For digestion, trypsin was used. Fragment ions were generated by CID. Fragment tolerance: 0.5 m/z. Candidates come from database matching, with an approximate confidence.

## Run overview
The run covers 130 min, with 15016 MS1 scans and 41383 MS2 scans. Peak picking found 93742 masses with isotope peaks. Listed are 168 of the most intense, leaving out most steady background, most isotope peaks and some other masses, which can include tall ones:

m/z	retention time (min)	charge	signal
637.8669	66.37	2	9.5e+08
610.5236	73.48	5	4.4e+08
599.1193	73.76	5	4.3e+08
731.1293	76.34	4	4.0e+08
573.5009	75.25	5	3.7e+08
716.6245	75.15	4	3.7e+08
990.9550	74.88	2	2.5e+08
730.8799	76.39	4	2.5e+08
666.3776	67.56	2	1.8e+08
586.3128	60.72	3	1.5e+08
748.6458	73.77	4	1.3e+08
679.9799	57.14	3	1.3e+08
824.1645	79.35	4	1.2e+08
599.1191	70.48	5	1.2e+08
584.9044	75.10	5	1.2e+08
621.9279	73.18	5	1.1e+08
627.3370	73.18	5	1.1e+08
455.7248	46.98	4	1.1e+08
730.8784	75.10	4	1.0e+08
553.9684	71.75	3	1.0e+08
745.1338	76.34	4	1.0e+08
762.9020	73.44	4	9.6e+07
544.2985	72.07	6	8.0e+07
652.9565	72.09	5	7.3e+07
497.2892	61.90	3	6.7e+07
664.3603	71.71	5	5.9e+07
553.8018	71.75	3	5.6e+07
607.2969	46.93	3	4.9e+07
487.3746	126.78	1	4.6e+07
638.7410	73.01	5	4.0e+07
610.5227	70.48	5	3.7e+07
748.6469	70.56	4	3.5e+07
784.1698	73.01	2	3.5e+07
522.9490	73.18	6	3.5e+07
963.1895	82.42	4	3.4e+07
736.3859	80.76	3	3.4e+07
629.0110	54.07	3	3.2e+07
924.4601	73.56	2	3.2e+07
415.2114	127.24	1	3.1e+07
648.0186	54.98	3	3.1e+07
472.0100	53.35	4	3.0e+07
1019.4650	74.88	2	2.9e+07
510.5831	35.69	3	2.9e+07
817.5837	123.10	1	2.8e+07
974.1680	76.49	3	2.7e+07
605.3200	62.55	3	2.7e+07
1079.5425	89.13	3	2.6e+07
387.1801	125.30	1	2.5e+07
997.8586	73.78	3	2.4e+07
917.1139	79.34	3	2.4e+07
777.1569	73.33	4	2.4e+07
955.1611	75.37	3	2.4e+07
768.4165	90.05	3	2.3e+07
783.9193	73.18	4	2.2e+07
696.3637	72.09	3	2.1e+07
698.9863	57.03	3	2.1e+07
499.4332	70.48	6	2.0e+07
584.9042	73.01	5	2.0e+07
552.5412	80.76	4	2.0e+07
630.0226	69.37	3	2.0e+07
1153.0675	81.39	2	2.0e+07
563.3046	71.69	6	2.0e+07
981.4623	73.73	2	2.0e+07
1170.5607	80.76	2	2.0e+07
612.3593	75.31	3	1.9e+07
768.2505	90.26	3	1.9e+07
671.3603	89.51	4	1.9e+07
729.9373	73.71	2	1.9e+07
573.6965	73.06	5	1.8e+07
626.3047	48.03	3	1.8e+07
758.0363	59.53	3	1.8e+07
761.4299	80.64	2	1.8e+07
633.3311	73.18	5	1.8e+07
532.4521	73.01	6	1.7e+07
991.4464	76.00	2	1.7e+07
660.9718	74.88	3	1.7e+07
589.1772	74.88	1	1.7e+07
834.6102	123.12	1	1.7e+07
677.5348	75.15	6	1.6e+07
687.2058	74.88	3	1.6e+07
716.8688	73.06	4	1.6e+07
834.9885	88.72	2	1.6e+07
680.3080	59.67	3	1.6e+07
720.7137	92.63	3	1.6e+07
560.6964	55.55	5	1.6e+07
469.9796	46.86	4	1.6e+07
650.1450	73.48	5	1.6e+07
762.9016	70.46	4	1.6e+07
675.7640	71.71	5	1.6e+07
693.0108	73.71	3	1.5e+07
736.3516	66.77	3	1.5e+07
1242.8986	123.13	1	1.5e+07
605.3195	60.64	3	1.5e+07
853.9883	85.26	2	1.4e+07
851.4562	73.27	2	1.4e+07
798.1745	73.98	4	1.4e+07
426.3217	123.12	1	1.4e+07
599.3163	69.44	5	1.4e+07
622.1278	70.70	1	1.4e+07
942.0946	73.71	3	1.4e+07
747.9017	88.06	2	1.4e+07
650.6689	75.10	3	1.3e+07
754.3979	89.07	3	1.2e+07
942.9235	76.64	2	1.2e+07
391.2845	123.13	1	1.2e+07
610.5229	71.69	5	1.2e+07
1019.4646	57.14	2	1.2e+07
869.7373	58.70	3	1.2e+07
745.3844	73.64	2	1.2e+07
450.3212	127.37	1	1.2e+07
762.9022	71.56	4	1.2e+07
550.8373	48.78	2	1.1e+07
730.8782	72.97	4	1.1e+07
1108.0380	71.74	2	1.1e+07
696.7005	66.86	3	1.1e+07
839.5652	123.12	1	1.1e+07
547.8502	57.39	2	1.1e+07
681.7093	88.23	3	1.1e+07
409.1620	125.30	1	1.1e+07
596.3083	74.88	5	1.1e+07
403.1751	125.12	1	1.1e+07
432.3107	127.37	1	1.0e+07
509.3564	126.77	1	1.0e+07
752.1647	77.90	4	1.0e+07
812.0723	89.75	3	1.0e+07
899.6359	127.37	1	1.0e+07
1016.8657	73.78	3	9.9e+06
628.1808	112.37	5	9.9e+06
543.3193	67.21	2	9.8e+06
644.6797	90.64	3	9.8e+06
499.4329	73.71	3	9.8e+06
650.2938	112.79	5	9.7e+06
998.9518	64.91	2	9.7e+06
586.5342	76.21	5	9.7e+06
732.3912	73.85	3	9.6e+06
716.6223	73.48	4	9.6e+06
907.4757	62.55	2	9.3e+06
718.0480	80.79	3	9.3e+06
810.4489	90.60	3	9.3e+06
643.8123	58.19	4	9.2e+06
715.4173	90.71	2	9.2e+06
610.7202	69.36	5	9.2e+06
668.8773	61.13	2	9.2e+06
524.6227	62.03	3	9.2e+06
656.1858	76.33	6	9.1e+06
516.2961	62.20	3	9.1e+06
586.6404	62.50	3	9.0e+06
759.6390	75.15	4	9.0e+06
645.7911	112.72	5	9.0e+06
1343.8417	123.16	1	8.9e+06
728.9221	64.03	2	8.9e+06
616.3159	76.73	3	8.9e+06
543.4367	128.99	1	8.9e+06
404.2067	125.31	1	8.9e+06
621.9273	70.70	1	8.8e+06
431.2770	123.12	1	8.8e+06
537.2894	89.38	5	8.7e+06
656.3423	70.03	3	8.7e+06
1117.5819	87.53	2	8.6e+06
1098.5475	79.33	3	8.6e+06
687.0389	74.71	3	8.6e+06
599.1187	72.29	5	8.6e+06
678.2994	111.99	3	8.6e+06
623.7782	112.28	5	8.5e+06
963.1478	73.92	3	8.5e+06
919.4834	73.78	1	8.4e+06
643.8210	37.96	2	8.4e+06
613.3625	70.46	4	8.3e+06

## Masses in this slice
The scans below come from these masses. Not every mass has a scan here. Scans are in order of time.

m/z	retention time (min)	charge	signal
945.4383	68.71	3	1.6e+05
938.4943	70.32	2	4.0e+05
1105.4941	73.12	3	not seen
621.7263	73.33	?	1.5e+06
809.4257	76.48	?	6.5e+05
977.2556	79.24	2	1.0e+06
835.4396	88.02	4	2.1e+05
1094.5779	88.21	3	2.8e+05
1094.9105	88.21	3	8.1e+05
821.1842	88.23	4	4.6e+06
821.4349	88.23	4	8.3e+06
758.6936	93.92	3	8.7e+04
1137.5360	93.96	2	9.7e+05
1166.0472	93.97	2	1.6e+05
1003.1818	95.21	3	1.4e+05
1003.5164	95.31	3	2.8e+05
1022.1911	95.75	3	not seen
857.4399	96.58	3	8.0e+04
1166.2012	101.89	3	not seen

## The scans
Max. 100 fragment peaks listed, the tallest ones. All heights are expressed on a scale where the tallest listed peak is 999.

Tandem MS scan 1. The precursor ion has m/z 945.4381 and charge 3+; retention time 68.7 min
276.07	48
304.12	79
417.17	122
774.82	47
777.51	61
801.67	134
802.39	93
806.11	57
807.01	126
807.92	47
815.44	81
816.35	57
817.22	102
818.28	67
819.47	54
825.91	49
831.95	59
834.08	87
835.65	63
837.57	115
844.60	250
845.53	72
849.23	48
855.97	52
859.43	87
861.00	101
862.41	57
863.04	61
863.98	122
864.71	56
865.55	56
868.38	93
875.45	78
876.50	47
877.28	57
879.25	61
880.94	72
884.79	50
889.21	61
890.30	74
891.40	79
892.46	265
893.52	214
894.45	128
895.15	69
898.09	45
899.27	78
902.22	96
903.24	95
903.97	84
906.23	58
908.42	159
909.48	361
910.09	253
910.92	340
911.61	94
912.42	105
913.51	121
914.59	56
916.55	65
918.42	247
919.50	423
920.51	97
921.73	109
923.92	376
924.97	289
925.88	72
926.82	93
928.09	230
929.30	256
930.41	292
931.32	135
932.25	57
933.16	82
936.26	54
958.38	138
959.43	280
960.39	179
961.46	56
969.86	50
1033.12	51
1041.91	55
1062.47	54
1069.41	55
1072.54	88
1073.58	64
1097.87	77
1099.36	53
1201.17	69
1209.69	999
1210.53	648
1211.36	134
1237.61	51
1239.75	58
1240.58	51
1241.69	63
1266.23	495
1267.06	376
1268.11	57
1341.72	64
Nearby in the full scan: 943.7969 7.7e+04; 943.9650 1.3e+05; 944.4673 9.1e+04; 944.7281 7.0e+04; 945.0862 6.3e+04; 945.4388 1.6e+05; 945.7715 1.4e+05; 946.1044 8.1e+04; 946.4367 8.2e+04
First choice: [Carbamidomethyl]-FVLPANAFASPLQNPDNHC[Carbamidomethyl]FC[Carbamidomethyl]TEK (35%)
Identified fragments:
304.12: b2
417.17: b3
807.01: y21+++
831.95: y13++
844.60: y22+++ or y6
918.42: b17-H2O++
923.92: y15++
959.43: y16++
1033.12: y17++
1209.69: y21++
1266.23: y22++

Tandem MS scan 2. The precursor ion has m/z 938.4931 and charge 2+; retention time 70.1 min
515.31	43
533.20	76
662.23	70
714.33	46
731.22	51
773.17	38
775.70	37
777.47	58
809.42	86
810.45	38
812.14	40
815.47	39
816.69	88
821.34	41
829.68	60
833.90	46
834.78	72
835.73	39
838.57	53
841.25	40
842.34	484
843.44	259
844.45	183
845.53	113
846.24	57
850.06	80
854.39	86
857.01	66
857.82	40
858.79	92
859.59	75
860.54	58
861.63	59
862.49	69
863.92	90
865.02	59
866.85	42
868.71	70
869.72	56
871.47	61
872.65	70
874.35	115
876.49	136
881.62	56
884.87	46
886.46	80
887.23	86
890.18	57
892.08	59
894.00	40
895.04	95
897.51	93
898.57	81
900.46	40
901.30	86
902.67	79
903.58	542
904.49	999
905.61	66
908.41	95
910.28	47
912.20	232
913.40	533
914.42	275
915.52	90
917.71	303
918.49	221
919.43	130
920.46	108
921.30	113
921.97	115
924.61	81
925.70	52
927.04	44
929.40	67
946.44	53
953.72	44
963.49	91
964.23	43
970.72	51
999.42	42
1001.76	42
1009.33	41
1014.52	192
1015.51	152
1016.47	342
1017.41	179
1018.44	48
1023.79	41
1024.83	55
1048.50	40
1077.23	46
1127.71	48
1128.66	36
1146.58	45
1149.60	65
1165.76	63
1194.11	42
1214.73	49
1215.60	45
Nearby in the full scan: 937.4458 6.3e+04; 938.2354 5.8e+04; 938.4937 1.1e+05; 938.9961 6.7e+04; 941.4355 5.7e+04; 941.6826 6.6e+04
First choice: [Carbamidomethyl]-SIQEFSLTAPLVAESAR (50%) / SIQE[Carbamidomethyl]FSLTAPLVAESAR (25%)
Too few site-determining ions to place the modification firmly.
Identified fragments for the leading candidate:
533.20: y5
662.23: b5
731.22: b6-H2O
842.34: y8
843.44: y8 isotope
862.49: b7
913.40: y9
914.42: y9 isotope
946.44: b8-NH3
963.49: b8
1014.52: y10
1015.51: y10 isotope
1016.47: b9-H2O

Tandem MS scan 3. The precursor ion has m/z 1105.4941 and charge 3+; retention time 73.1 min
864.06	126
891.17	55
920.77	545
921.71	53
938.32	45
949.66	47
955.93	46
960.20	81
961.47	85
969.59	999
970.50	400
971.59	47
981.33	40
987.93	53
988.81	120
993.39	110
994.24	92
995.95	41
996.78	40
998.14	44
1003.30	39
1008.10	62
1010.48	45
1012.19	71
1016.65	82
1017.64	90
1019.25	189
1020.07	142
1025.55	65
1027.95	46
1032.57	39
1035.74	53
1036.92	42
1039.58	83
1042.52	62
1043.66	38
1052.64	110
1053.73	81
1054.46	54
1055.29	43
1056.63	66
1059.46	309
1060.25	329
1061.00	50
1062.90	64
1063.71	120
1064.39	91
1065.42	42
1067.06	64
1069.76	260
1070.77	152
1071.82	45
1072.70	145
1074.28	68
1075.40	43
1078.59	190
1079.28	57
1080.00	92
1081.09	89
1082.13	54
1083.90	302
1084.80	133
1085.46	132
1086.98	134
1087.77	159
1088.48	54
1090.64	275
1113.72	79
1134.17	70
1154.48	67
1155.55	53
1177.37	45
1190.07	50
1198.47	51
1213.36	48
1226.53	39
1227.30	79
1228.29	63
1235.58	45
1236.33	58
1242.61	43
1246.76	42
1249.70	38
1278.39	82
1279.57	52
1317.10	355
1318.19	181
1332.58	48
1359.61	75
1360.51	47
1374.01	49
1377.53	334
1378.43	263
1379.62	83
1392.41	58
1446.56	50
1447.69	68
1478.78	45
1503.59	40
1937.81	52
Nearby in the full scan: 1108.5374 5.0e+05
First choice: GDADTKDESEETVPNPFSQLTDQELEEYK (99%)
Identified fragments:
864.06: y14++
920.77: y15++
938.32: y7
969.59: y16++
1019.25: y17++
1069.76: y18++
1134.17: y19++
1154.48: y9
1155.55: y9 isotope
1177.37: b11
1278.39: b12
1279.57: b12 isotope
1359.61: b13-H2O
1377.53: b13
1378.43: b13 isotope
1478.78: y25++
1937.81: y16

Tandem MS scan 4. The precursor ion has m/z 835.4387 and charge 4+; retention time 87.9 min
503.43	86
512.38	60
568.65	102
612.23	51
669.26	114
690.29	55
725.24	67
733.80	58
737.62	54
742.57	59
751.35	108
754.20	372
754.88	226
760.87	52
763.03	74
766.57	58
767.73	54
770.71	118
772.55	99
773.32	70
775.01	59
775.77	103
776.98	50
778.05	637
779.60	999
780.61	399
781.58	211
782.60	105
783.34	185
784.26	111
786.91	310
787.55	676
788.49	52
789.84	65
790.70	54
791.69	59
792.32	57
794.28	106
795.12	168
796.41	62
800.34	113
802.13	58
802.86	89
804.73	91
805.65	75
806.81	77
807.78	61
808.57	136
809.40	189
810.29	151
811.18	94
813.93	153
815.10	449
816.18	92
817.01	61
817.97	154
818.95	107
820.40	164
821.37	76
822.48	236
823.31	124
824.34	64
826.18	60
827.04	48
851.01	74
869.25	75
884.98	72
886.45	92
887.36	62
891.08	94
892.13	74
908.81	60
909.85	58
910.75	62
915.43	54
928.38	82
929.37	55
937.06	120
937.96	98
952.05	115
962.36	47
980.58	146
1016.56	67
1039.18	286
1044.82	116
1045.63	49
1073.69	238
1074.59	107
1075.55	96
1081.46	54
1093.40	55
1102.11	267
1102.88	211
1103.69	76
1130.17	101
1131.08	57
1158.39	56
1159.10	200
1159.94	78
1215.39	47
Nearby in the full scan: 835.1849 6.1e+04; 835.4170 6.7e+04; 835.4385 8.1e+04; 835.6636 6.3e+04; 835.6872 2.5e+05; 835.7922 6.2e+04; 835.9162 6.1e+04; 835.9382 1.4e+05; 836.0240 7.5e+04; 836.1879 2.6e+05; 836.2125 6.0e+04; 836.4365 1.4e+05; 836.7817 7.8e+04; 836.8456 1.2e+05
First choice: IRVENPNSLLDQSTALLTLWVD[Carbamidomethyl]REGENAK (25%) / IRVENPNSLLDQSTALLTLWVDRE[Carbamidomethyl]GENAK (20%) / IRVENPNSLLDQSTALLTLWVDREGE[Carbamidomethyl]NAK (20%)
Too few site-determining ions to place the modification firmly.
Identified fragments for the leading candidate:
612.23: b5
851.01: y14++
886.45: y15++
937.06: y16++
980.58: y17++
1044.82: y18++
1102.11: y19++

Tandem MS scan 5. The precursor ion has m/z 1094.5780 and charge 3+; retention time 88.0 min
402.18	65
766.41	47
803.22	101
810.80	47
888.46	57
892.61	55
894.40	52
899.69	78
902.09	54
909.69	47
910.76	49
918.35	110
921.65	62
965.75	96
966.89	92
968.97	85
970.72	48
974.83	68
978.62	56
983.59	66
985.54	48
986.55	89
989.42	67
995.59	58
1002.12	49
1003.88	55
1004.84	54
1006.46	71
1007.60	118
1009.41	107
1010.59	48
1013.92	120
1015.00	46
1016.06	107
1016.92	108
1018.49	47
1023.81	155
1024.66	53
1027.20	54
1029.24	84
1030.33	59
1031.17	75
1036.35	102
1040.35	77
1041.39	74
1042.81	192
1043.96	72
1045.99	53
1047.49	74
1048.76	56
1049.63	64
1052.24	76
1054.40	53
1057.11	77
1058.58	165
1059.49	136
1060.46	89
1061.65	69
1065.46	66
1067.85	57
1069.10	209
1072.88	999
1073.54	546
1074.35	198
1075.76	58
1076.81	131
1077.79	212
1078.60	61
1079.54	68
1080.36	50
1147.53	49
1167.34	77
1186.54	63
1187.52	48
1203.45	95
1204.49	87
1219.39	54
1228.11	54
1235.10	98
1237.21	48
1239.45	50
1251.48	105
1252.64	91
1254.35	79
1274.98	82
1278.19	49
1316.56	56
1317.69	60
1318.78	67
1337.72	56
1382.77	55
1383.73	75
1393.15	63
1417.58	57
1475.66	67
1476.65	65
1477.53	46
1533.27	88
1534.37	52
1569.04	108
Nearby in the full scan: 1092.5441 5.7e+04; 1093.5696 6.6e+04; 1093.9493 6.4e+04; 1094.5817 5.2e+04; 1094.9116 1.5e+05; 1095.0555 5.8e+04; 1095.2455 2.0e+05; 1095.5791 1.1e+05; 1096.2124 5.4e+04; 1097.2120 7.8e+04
First choice: IRVENPNSLLDQSTALLTLWVDREGENAK (90%)
Identified fragments:
803.22: y7
918.35: y8
983.59: b18++
1006.46: b9-NH3
1016.06: y18++
1073.54: y19++
1203.45: y10
1204.49: y10 isotope
1251.48: b11
1252.64: b11 isotope
1316.56: y11
1382.77: b24++
1417.58: y12
1475.66: b26++
1533.27: b27++

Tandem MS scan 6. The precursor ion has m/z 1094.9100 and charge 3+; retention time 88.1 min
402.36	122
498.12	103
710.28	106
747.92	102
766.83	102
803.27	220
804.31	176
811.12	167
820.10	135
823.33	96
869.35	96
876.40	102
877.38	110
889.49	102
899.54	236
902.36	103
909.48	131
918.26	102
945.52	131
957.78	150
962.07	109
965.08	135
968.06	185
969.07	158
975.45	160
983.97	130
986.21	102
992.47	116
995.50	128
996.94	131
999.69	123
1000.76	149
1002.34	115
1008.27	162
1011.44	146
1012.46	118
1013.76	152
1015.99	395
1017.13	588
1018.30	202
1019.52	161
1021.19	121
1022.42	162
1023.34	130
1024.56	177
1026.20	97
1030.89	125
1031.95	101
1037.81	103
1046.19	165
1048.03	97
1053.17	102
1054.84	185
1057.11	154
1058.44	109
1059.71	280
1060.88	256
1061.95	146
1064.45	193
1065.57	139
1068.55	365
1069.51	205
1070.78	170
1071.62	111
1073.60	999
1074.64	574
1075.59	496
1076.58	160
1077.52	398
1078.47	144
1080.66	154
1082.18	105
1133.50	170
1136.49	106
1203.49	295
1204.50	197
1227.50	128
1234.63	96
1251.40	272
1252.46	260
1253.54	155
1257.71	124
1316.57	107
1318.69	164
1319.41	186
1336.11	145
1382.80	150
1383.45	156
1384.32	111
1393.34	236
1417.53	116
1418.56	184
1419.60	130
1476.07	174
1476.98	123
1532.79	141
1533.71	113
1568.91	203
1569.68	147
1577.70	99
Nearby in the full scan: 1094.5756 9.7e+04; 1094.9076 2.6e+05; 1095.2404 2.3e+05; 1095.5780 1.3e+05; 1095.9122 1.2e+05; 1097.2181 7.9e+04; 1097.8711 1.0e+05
First choice: IRVENPNSLLDQSTALLTLWVDREGENAK at M+1 (85%)
Identified fragments:
498.12: b4
803.27: y7
820.10: b15++
823.33: b7
876.40: b16++
918.26: y8
1015.99: y18++
1017.13: y9
1018.30: y9 isotope
1073.60: y19++
1136.49: b10
1203.49: y10
1204.50: y10 isotope
1251.40: b11
1252.46: b11 isotope
1316.57: y11
1382.80: b24++
1417.53: y12
1532.79: b27++

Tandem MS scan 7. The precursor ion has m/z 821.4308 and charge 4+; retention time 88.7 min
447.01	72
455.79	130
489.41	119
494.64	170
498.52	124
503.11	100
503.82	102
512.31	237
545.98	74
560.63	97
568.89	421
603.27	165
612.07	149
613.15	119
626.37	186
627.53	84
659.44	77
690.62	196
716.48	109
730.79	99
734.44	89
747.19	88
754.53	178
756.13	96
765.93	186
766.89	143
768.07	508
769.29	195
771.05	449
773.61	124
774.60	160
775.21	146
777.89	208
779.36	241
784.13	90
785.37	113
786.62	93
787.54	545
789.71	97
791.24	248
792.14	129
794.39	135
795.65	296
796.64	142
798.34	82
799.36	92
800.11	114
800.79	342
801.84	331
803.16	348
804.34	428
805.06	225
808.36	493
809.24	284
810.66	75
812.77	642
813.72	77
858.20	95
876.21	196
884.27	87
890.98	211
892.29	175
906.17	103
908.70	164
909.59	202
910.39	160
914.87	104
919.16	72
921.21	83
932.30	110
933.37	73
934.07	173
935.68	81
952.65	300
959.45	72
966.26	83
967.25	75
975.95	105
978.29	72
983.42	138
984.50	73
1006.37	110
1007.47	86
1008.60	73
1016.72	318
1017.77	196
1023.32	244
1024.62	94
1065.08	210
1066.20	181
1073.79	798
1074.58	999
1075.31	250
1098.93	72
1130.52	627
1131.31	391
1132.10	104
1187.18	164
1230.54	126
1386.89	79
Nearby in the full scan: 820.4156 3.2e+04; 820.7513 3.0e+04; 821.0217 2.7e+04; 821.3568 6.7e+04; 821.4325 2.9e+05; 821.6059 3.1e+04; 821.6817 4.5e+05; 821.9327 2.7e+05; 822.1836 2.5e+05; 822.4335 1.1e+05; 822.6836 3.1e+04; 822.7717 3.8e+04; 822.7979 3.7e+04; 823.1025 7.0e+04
First choice: IRVENPNSLLDQSTALLTLWVDREGEN[Deamidated]AK (85%)
Identified fragments:
455.79: b8++
512.31: b9++
568.89: b10++
626.37: b11++
659.44: y11++
690.62: b12++
804.34: y7
952.65: y17++
1016.72: y18++
1073.79: y19++
1130.52: y20++
1187.18: y21++
1230.54: y22++

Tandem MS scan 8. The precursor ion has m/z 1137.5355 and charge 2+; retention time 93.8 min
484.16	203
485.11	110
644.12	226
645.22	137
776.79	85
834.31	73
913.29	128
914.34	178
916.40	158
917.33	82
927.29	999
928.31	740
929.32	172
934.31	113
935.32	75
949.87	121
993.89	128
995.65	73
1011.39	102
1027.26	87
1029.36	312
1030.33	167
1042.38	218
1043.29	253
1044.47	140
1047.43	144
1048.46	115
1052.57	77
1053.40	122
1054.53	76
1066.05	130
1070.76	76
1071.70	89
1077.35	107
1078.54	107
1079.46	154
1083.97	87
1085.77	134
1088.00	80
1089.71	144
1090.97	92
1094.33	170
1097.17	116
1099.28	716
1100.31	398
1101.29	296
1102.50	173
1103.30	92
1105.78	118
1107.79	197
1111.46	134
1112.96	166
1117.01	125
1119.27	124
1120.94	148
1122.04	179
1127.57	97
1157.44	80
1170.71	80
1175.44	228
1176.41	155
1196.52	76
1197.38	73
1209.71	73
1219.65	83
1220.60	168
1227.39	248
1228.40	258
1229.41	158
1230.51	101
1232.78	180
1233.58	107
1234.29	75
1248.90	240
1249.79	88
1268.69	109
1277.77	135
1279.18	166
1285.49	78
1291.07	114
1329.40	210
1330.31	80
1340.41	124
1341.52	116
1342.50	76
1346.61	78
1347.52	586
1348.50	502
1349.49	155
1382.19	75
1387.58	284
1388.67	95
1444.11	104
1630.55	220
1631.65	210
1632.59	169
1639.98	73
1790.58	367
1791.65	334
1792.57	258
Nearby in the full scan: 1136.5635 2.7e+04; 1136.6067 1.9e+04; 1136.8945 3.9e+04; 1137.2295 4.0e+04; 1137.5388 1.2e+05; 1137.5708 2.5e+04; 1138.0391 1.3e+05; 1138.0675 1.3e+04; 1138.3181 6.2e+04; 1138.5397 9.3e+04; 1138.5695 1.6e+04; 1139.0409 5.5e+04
First choice: ASLSFWELLQGDPWC[Carbamidomethyl]PDPR (90%)
Identified fragments:
484.16: y4
644.12: y5
916.40: b8-H2O
917.33: b8-H2O isotope
927.29: y7
928.31: y7 isotope
934.31: b8
935.32: b8 isotope
1029.36: b9-H2O
1030.33: b9-H2O isotope
1042.38: y8
1047.43: b9
1048.46: b9 isotope
1099.28: y9
1100.31: y9 isotope
1157.44: b10-H2O
1175.44: b10
1176.41: b10 isotope
1227.39: y10
1340.41: y11
1341.52: y11 isotope
1347.52: b12
1348.50: b12 isotope
1630.55: b14
1631.65: b14 isotope
1790.58: b15
1791.65: b15 isotope

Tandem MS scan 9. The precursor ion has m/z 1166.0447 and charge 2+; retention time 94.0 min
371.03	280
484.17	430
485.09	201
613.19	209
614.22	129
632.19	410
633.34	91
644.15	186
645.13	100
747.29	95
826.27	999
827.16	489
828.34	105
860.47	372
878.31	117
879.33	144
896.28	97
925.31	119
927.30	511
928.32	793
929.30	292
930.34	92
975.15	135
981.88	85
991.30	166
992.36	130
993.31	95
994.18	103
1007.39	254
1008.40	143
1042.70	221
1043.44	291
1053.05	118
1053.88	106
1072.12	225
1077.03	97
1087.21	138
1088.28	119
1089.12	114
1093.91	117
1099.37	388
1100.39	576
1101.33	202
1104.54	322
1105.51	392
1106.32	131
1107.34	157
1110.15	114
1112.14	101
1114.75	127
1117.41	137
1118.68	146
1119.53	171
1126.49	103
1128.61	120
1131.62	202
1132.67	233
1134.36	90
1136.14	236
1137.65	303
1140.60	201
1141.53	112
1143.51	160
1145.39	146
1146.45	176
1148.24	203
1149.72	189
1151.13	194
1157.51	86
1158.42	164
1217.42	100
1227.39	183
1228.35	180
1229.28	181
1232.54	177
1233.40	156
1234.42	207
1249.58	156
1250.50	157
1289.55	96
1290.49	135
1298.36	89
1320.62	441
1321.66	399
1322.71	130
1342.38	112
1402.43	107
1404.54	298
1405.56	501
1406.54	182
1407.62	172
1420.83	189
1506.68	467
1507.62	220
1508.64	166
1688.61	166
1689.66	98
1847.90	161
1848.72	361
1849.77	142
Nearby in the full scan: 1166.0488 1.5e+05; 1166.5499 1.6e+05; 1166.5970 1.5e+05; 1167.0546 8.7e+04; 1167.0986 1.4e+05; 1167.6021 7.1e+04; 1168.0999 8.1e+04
First choice: [Carbamidomethyl]-ASLSFWELLQGDPWC[Carbamidomethyl]PDPR (35%)
Identified fragments:
484.17: y4
644.15: y5
645.13: y5 isotope
878.31: b7
927.30: y7
991.30: b8
992.36: b8 isotope
1099.37: y9
1104.54: b9
1227.39: y10
1232.54: b10
1233.40: b10 isotope
1289.55: b11
1404.54: b12
1847.90: b15

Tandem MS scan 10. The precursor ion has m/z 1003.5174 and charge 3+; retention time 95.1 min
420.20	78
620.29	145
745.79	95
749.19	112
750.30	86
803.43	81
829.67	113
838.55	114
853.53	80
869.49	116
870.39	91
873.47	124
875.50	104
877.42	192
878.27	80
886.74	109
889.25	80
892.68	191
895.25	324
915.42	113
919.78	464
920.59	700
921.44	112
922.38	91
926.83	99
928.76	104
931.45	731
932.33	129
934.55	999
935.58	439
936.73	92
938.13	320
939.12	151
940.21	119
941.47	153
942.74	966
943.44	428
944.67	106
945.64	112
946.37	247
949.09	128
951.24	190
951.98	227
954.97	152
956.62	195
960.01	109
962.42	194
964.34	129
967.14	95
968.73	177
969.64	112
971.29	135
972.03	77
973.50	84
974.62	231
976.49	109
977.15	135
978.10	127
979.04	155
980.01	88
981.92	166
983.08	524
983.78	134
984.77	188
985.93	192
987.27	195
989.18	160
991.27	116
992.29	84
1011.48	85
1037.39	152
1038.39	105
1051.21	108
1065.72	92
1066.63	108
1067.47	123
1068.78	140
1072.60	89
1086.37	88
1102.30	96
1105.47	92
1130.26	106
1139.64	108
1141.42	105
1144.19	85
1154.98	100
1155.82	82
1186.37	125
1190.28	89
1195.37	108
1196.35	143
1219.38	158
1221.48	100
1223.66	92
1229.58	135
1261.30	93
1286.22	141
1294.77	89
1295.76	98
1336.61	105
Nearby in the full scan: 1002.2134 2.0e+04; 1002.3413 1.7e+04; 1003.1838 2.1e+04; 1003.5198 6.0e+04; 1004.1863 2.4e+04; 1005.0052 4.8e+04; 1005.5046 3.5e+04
First choice: VSLDGLQEPTHSVLQALNDLQESLTGSR at M+1 (25%)
Identified fragments:
420.20: y4
620.29: y6
749.19: y7
838.55: b16++
877.42: y8
878.27: y8 isotope
895.25: b17++
951.98: b18++
984.77: y18++
1105.47: y10
1130.26: b21++
1294.77: b24++

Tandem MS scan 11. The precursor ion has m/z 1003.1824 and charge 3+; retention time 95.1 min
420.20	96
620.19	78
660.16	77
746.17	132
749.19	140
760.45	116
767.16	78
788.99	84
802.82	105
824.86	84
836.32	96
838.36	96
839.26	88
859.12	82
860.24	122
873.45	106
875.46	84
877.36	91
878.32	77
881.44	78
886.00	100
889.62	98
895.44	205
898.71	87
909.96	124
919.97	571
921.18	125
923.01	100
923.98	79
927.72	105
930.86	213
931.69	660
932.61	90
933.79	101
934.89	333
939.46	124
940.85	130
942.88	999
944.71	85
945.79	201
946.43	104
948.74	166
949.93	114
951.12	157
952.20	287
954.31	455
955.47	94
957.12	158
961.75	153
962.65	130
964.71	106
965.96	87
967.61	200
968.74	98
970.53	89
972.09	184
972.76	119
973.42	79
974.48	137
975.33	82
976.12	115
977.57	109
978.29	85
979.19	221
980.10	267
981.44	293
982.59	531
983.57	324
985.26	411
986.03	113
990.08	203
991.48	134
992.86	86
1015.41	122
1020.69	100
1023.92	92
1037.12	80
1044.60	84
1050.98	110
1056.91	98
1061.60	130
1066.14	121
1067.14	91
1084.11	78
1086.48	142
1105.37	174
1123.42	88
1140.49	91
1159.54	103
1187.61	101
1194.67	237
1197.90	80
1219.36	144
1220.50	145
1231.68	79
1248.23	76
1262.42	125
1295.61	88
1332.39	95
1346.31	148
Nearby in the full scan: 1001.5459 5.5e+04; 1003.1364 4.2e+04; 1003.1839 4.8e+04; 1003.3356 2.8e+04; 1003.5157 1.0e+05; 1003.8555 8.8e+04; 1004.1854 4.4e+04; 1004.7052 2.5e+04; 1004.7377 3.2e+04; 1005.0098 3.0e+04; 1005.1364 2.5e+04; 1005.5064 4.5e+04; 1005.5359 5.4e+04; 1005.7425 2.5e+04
First choice: VSLDGLQEPTHSVLQALNDLQESLTGSR (90%)
Identified fragments:
420.20: y4
620.19: y6
749.19: y7
838.36: b16++
877.36: y8
939.46: b9
952.20: b18++
973.42: y9-NH3
1066.14: b20++
1105.37: y10
1159.54: b11-H2O
1194.67: b22++

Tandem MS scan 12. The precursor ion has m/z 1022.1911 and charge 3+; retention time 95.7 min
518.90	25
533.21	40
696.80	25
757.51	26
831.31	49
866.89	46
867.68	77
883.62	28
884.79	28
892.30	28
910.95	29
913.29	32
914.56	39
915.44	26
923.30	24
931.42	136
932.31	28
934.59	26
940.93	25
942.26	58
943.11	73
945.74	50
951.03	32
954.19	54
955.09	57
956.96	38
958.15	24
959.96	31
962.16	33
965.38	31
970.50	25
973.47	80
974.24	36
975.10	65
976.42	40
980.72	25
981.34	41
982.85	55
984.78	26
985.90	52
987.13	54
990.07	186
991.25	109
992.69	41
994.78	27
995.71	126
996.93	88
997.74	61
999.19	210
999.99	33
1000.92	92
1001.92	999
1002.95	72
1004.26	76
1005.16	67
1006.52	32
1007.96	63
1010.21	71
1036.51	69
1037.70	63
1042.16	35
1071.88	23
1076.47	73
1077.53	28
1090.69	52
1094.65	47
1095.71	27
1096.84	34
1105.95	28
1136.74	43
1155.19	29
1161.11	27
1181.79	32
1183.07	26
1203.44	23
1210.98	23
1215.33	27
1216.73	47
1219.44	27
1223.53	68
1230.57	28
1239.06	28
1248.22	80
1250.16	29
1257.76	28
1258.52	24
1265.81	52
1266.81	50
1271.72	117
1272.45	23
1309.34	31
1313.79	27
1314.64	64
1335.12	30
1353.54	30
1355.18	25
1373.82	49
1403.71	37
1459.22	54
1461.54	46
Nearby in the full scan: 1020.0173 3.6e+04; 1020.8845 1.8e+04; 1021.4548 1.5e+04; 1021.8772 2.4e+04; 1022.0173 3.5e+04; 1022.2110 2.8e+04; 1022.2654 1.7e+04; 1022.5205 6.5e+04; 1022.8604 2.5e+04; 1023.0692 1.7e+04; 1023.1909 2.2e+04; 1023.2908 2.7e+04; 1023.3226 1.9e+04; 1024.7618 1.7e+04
First choice: unassigned

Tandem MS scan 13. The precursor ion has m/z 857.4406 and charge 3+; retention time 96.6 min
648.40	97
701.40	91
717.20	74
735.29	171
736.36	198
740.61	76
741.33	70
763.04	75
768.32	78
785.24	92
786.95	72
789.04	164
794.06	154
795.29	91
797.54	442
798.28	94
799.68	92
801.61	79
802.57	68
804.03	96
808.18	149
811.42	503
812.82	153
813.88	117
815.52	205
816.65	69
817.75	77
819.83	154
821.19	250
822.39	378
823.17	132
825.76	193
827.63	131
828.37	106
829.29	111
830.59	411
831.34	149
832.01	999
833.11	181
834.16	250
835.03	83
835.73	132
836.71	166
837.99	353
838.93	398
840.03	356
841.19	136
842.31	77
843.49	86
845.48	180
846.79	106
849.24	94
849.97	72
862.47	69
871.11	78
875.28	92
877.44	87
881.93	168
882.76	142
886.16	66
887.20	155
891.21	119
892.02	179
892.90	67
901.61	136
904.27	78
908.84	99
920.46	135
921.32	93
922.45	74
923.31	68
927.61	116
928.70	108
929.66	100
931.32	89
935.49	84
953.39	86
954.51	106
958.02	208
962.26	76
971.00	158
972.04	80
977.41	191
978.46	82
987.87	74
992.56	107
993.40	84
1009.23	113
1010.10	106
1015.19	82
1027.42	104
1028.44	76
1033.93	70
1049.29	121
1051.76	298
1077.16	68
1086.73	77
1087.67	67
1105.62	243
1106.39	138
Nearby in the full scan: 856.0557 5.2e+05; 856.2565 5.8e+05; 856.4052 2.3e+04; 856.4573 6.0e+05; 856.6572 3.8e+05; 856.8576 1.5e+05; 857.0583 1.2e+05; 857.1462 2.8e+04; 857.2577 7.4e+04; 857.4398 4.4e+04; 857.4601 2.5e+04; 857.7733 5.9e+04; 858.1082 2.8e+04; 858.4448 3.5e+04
First choice: no peptide assigned

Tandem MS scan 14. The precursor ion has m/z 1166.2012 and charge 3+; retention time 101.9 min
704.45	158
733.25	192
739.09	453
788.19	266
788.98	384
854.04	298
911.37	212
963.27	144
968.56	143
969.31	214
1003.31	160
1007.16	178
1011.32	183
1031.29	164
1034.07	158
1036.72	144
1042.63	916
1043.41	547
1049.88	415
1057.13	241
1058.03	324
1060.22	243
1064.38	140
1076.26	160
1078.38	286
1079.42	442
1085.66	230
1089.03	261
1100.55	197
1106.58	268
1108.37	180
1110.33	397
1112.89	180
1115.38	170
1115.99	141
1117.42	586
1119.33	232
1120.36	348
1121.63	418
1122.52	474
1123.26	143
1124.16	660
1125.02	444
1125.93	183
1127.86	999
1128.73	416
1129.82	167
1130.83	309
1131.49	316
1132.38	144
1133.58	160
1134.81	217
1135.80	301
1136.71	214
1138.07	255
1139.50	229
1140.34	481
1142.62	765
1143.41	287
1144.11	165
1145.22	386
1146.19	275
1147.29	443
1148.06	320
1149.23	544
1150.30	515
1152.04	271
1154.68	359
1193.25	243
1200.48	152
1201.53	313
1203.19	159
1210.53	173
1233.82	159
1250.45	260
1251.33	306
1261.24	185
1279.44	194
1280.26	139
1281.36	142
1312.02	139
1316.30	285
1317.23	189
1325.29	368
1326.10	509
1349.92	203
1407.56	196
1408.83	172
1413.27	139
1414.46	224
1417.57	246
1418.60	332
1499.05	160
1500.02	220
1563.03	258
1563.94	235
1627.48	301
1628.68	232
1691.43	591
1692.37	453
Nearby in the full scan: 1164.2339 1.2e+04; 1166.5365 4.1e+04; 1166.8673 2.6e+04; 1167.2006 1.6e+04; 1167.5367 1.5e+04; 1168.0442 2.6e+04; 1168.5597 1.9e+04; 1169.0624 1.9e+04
First choice: [Carbamidomethyl]-AEERPTFDYLQSVLDDFYTATEGQYQQQP (40%) / AEERPTFD[Carbamidomethyl]YLQSVLDDFYTATEGQYQQQP (10%) / AE[Carbamidomethyl]ERPTFDYLQSVLDDFYTATEGQYQQQP (5%) / AEE[Carbamidomethyl]RPTFDYLQSVLDDFYTATEGQYQQQP (5%)
Too few site-determining ions to place the modification firmly.
Identified fragments for the leading candidate:
704.45: b11++
854.04: b14++
911.37: b15++
969.31: b16++
1003.31: b8
1042.63: b17++
1078.38: y9
1124.16: b18++
1250.45: y11
1279.44: b10
1280.26: b10 isotope
1325.29: b22++
1407.56: b11
1417.57: b24++
1627.48: b27++
1691.43: b28++

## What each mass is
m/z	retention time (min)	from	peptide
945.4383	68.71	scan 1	[Carbamidomethyl]-FVLPANAFASPLQNPDNHC[Carbamidomethyl]FC[Carbamidomethyl]TEK (only a guess)
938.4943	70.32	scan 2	[Carbamidomethyl]-SIQEFSLTAPLVAESAR (uncertain)
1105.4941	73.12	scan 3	GDADTKDESEETVPNPFSQLTDQELEEYK
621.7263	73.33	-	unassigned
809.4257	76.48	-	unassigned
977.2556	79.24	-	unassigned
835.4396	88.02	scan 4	IRVENPNSLLDQSTALLTLWVD[Carbamidomethyl]REGENAK (only a guess)
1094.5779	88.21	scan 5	IRVENPNSLLDQSTALLTLWVDREGENAK
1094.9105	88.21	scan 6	IRVENPNSLLDQSTALLTLWVDREGENAK at M+1
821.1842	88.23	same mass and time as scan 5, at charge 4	IRVENPNSLLDQSTALLTLWVDREGENAK
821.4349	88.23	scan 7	IRVENPNSLLDQSTALLTLWVDREGEN[Deamidated]AK
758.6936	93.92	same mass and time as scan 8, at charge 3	ASLSFWELLQGDPWC[Carbamidomethyl]PDPR
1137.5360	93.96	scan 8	ASLSFWELLQGDPWC[Carbamidomethyl]PDPR
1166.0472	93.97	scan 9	[Carbamidomethyl]-ASLSFWELLQGDPWC[Carbamidomethyl]PDPR (only a guess)
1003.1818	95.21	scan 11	VSLDGLQEPTHSVLQALNDLQESLTGSR
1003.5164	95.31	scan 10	VSLDGLQEPTHSVLQALNDLQESLTGSR at M+1 (only a guess)
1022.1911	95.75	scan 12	unassigned
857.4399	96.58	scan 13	unassigned
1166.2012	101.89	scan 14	[Carbamidomethyl]-AEERPTFDYLQSVLDDFYTATEGQYQQQP (only a guess)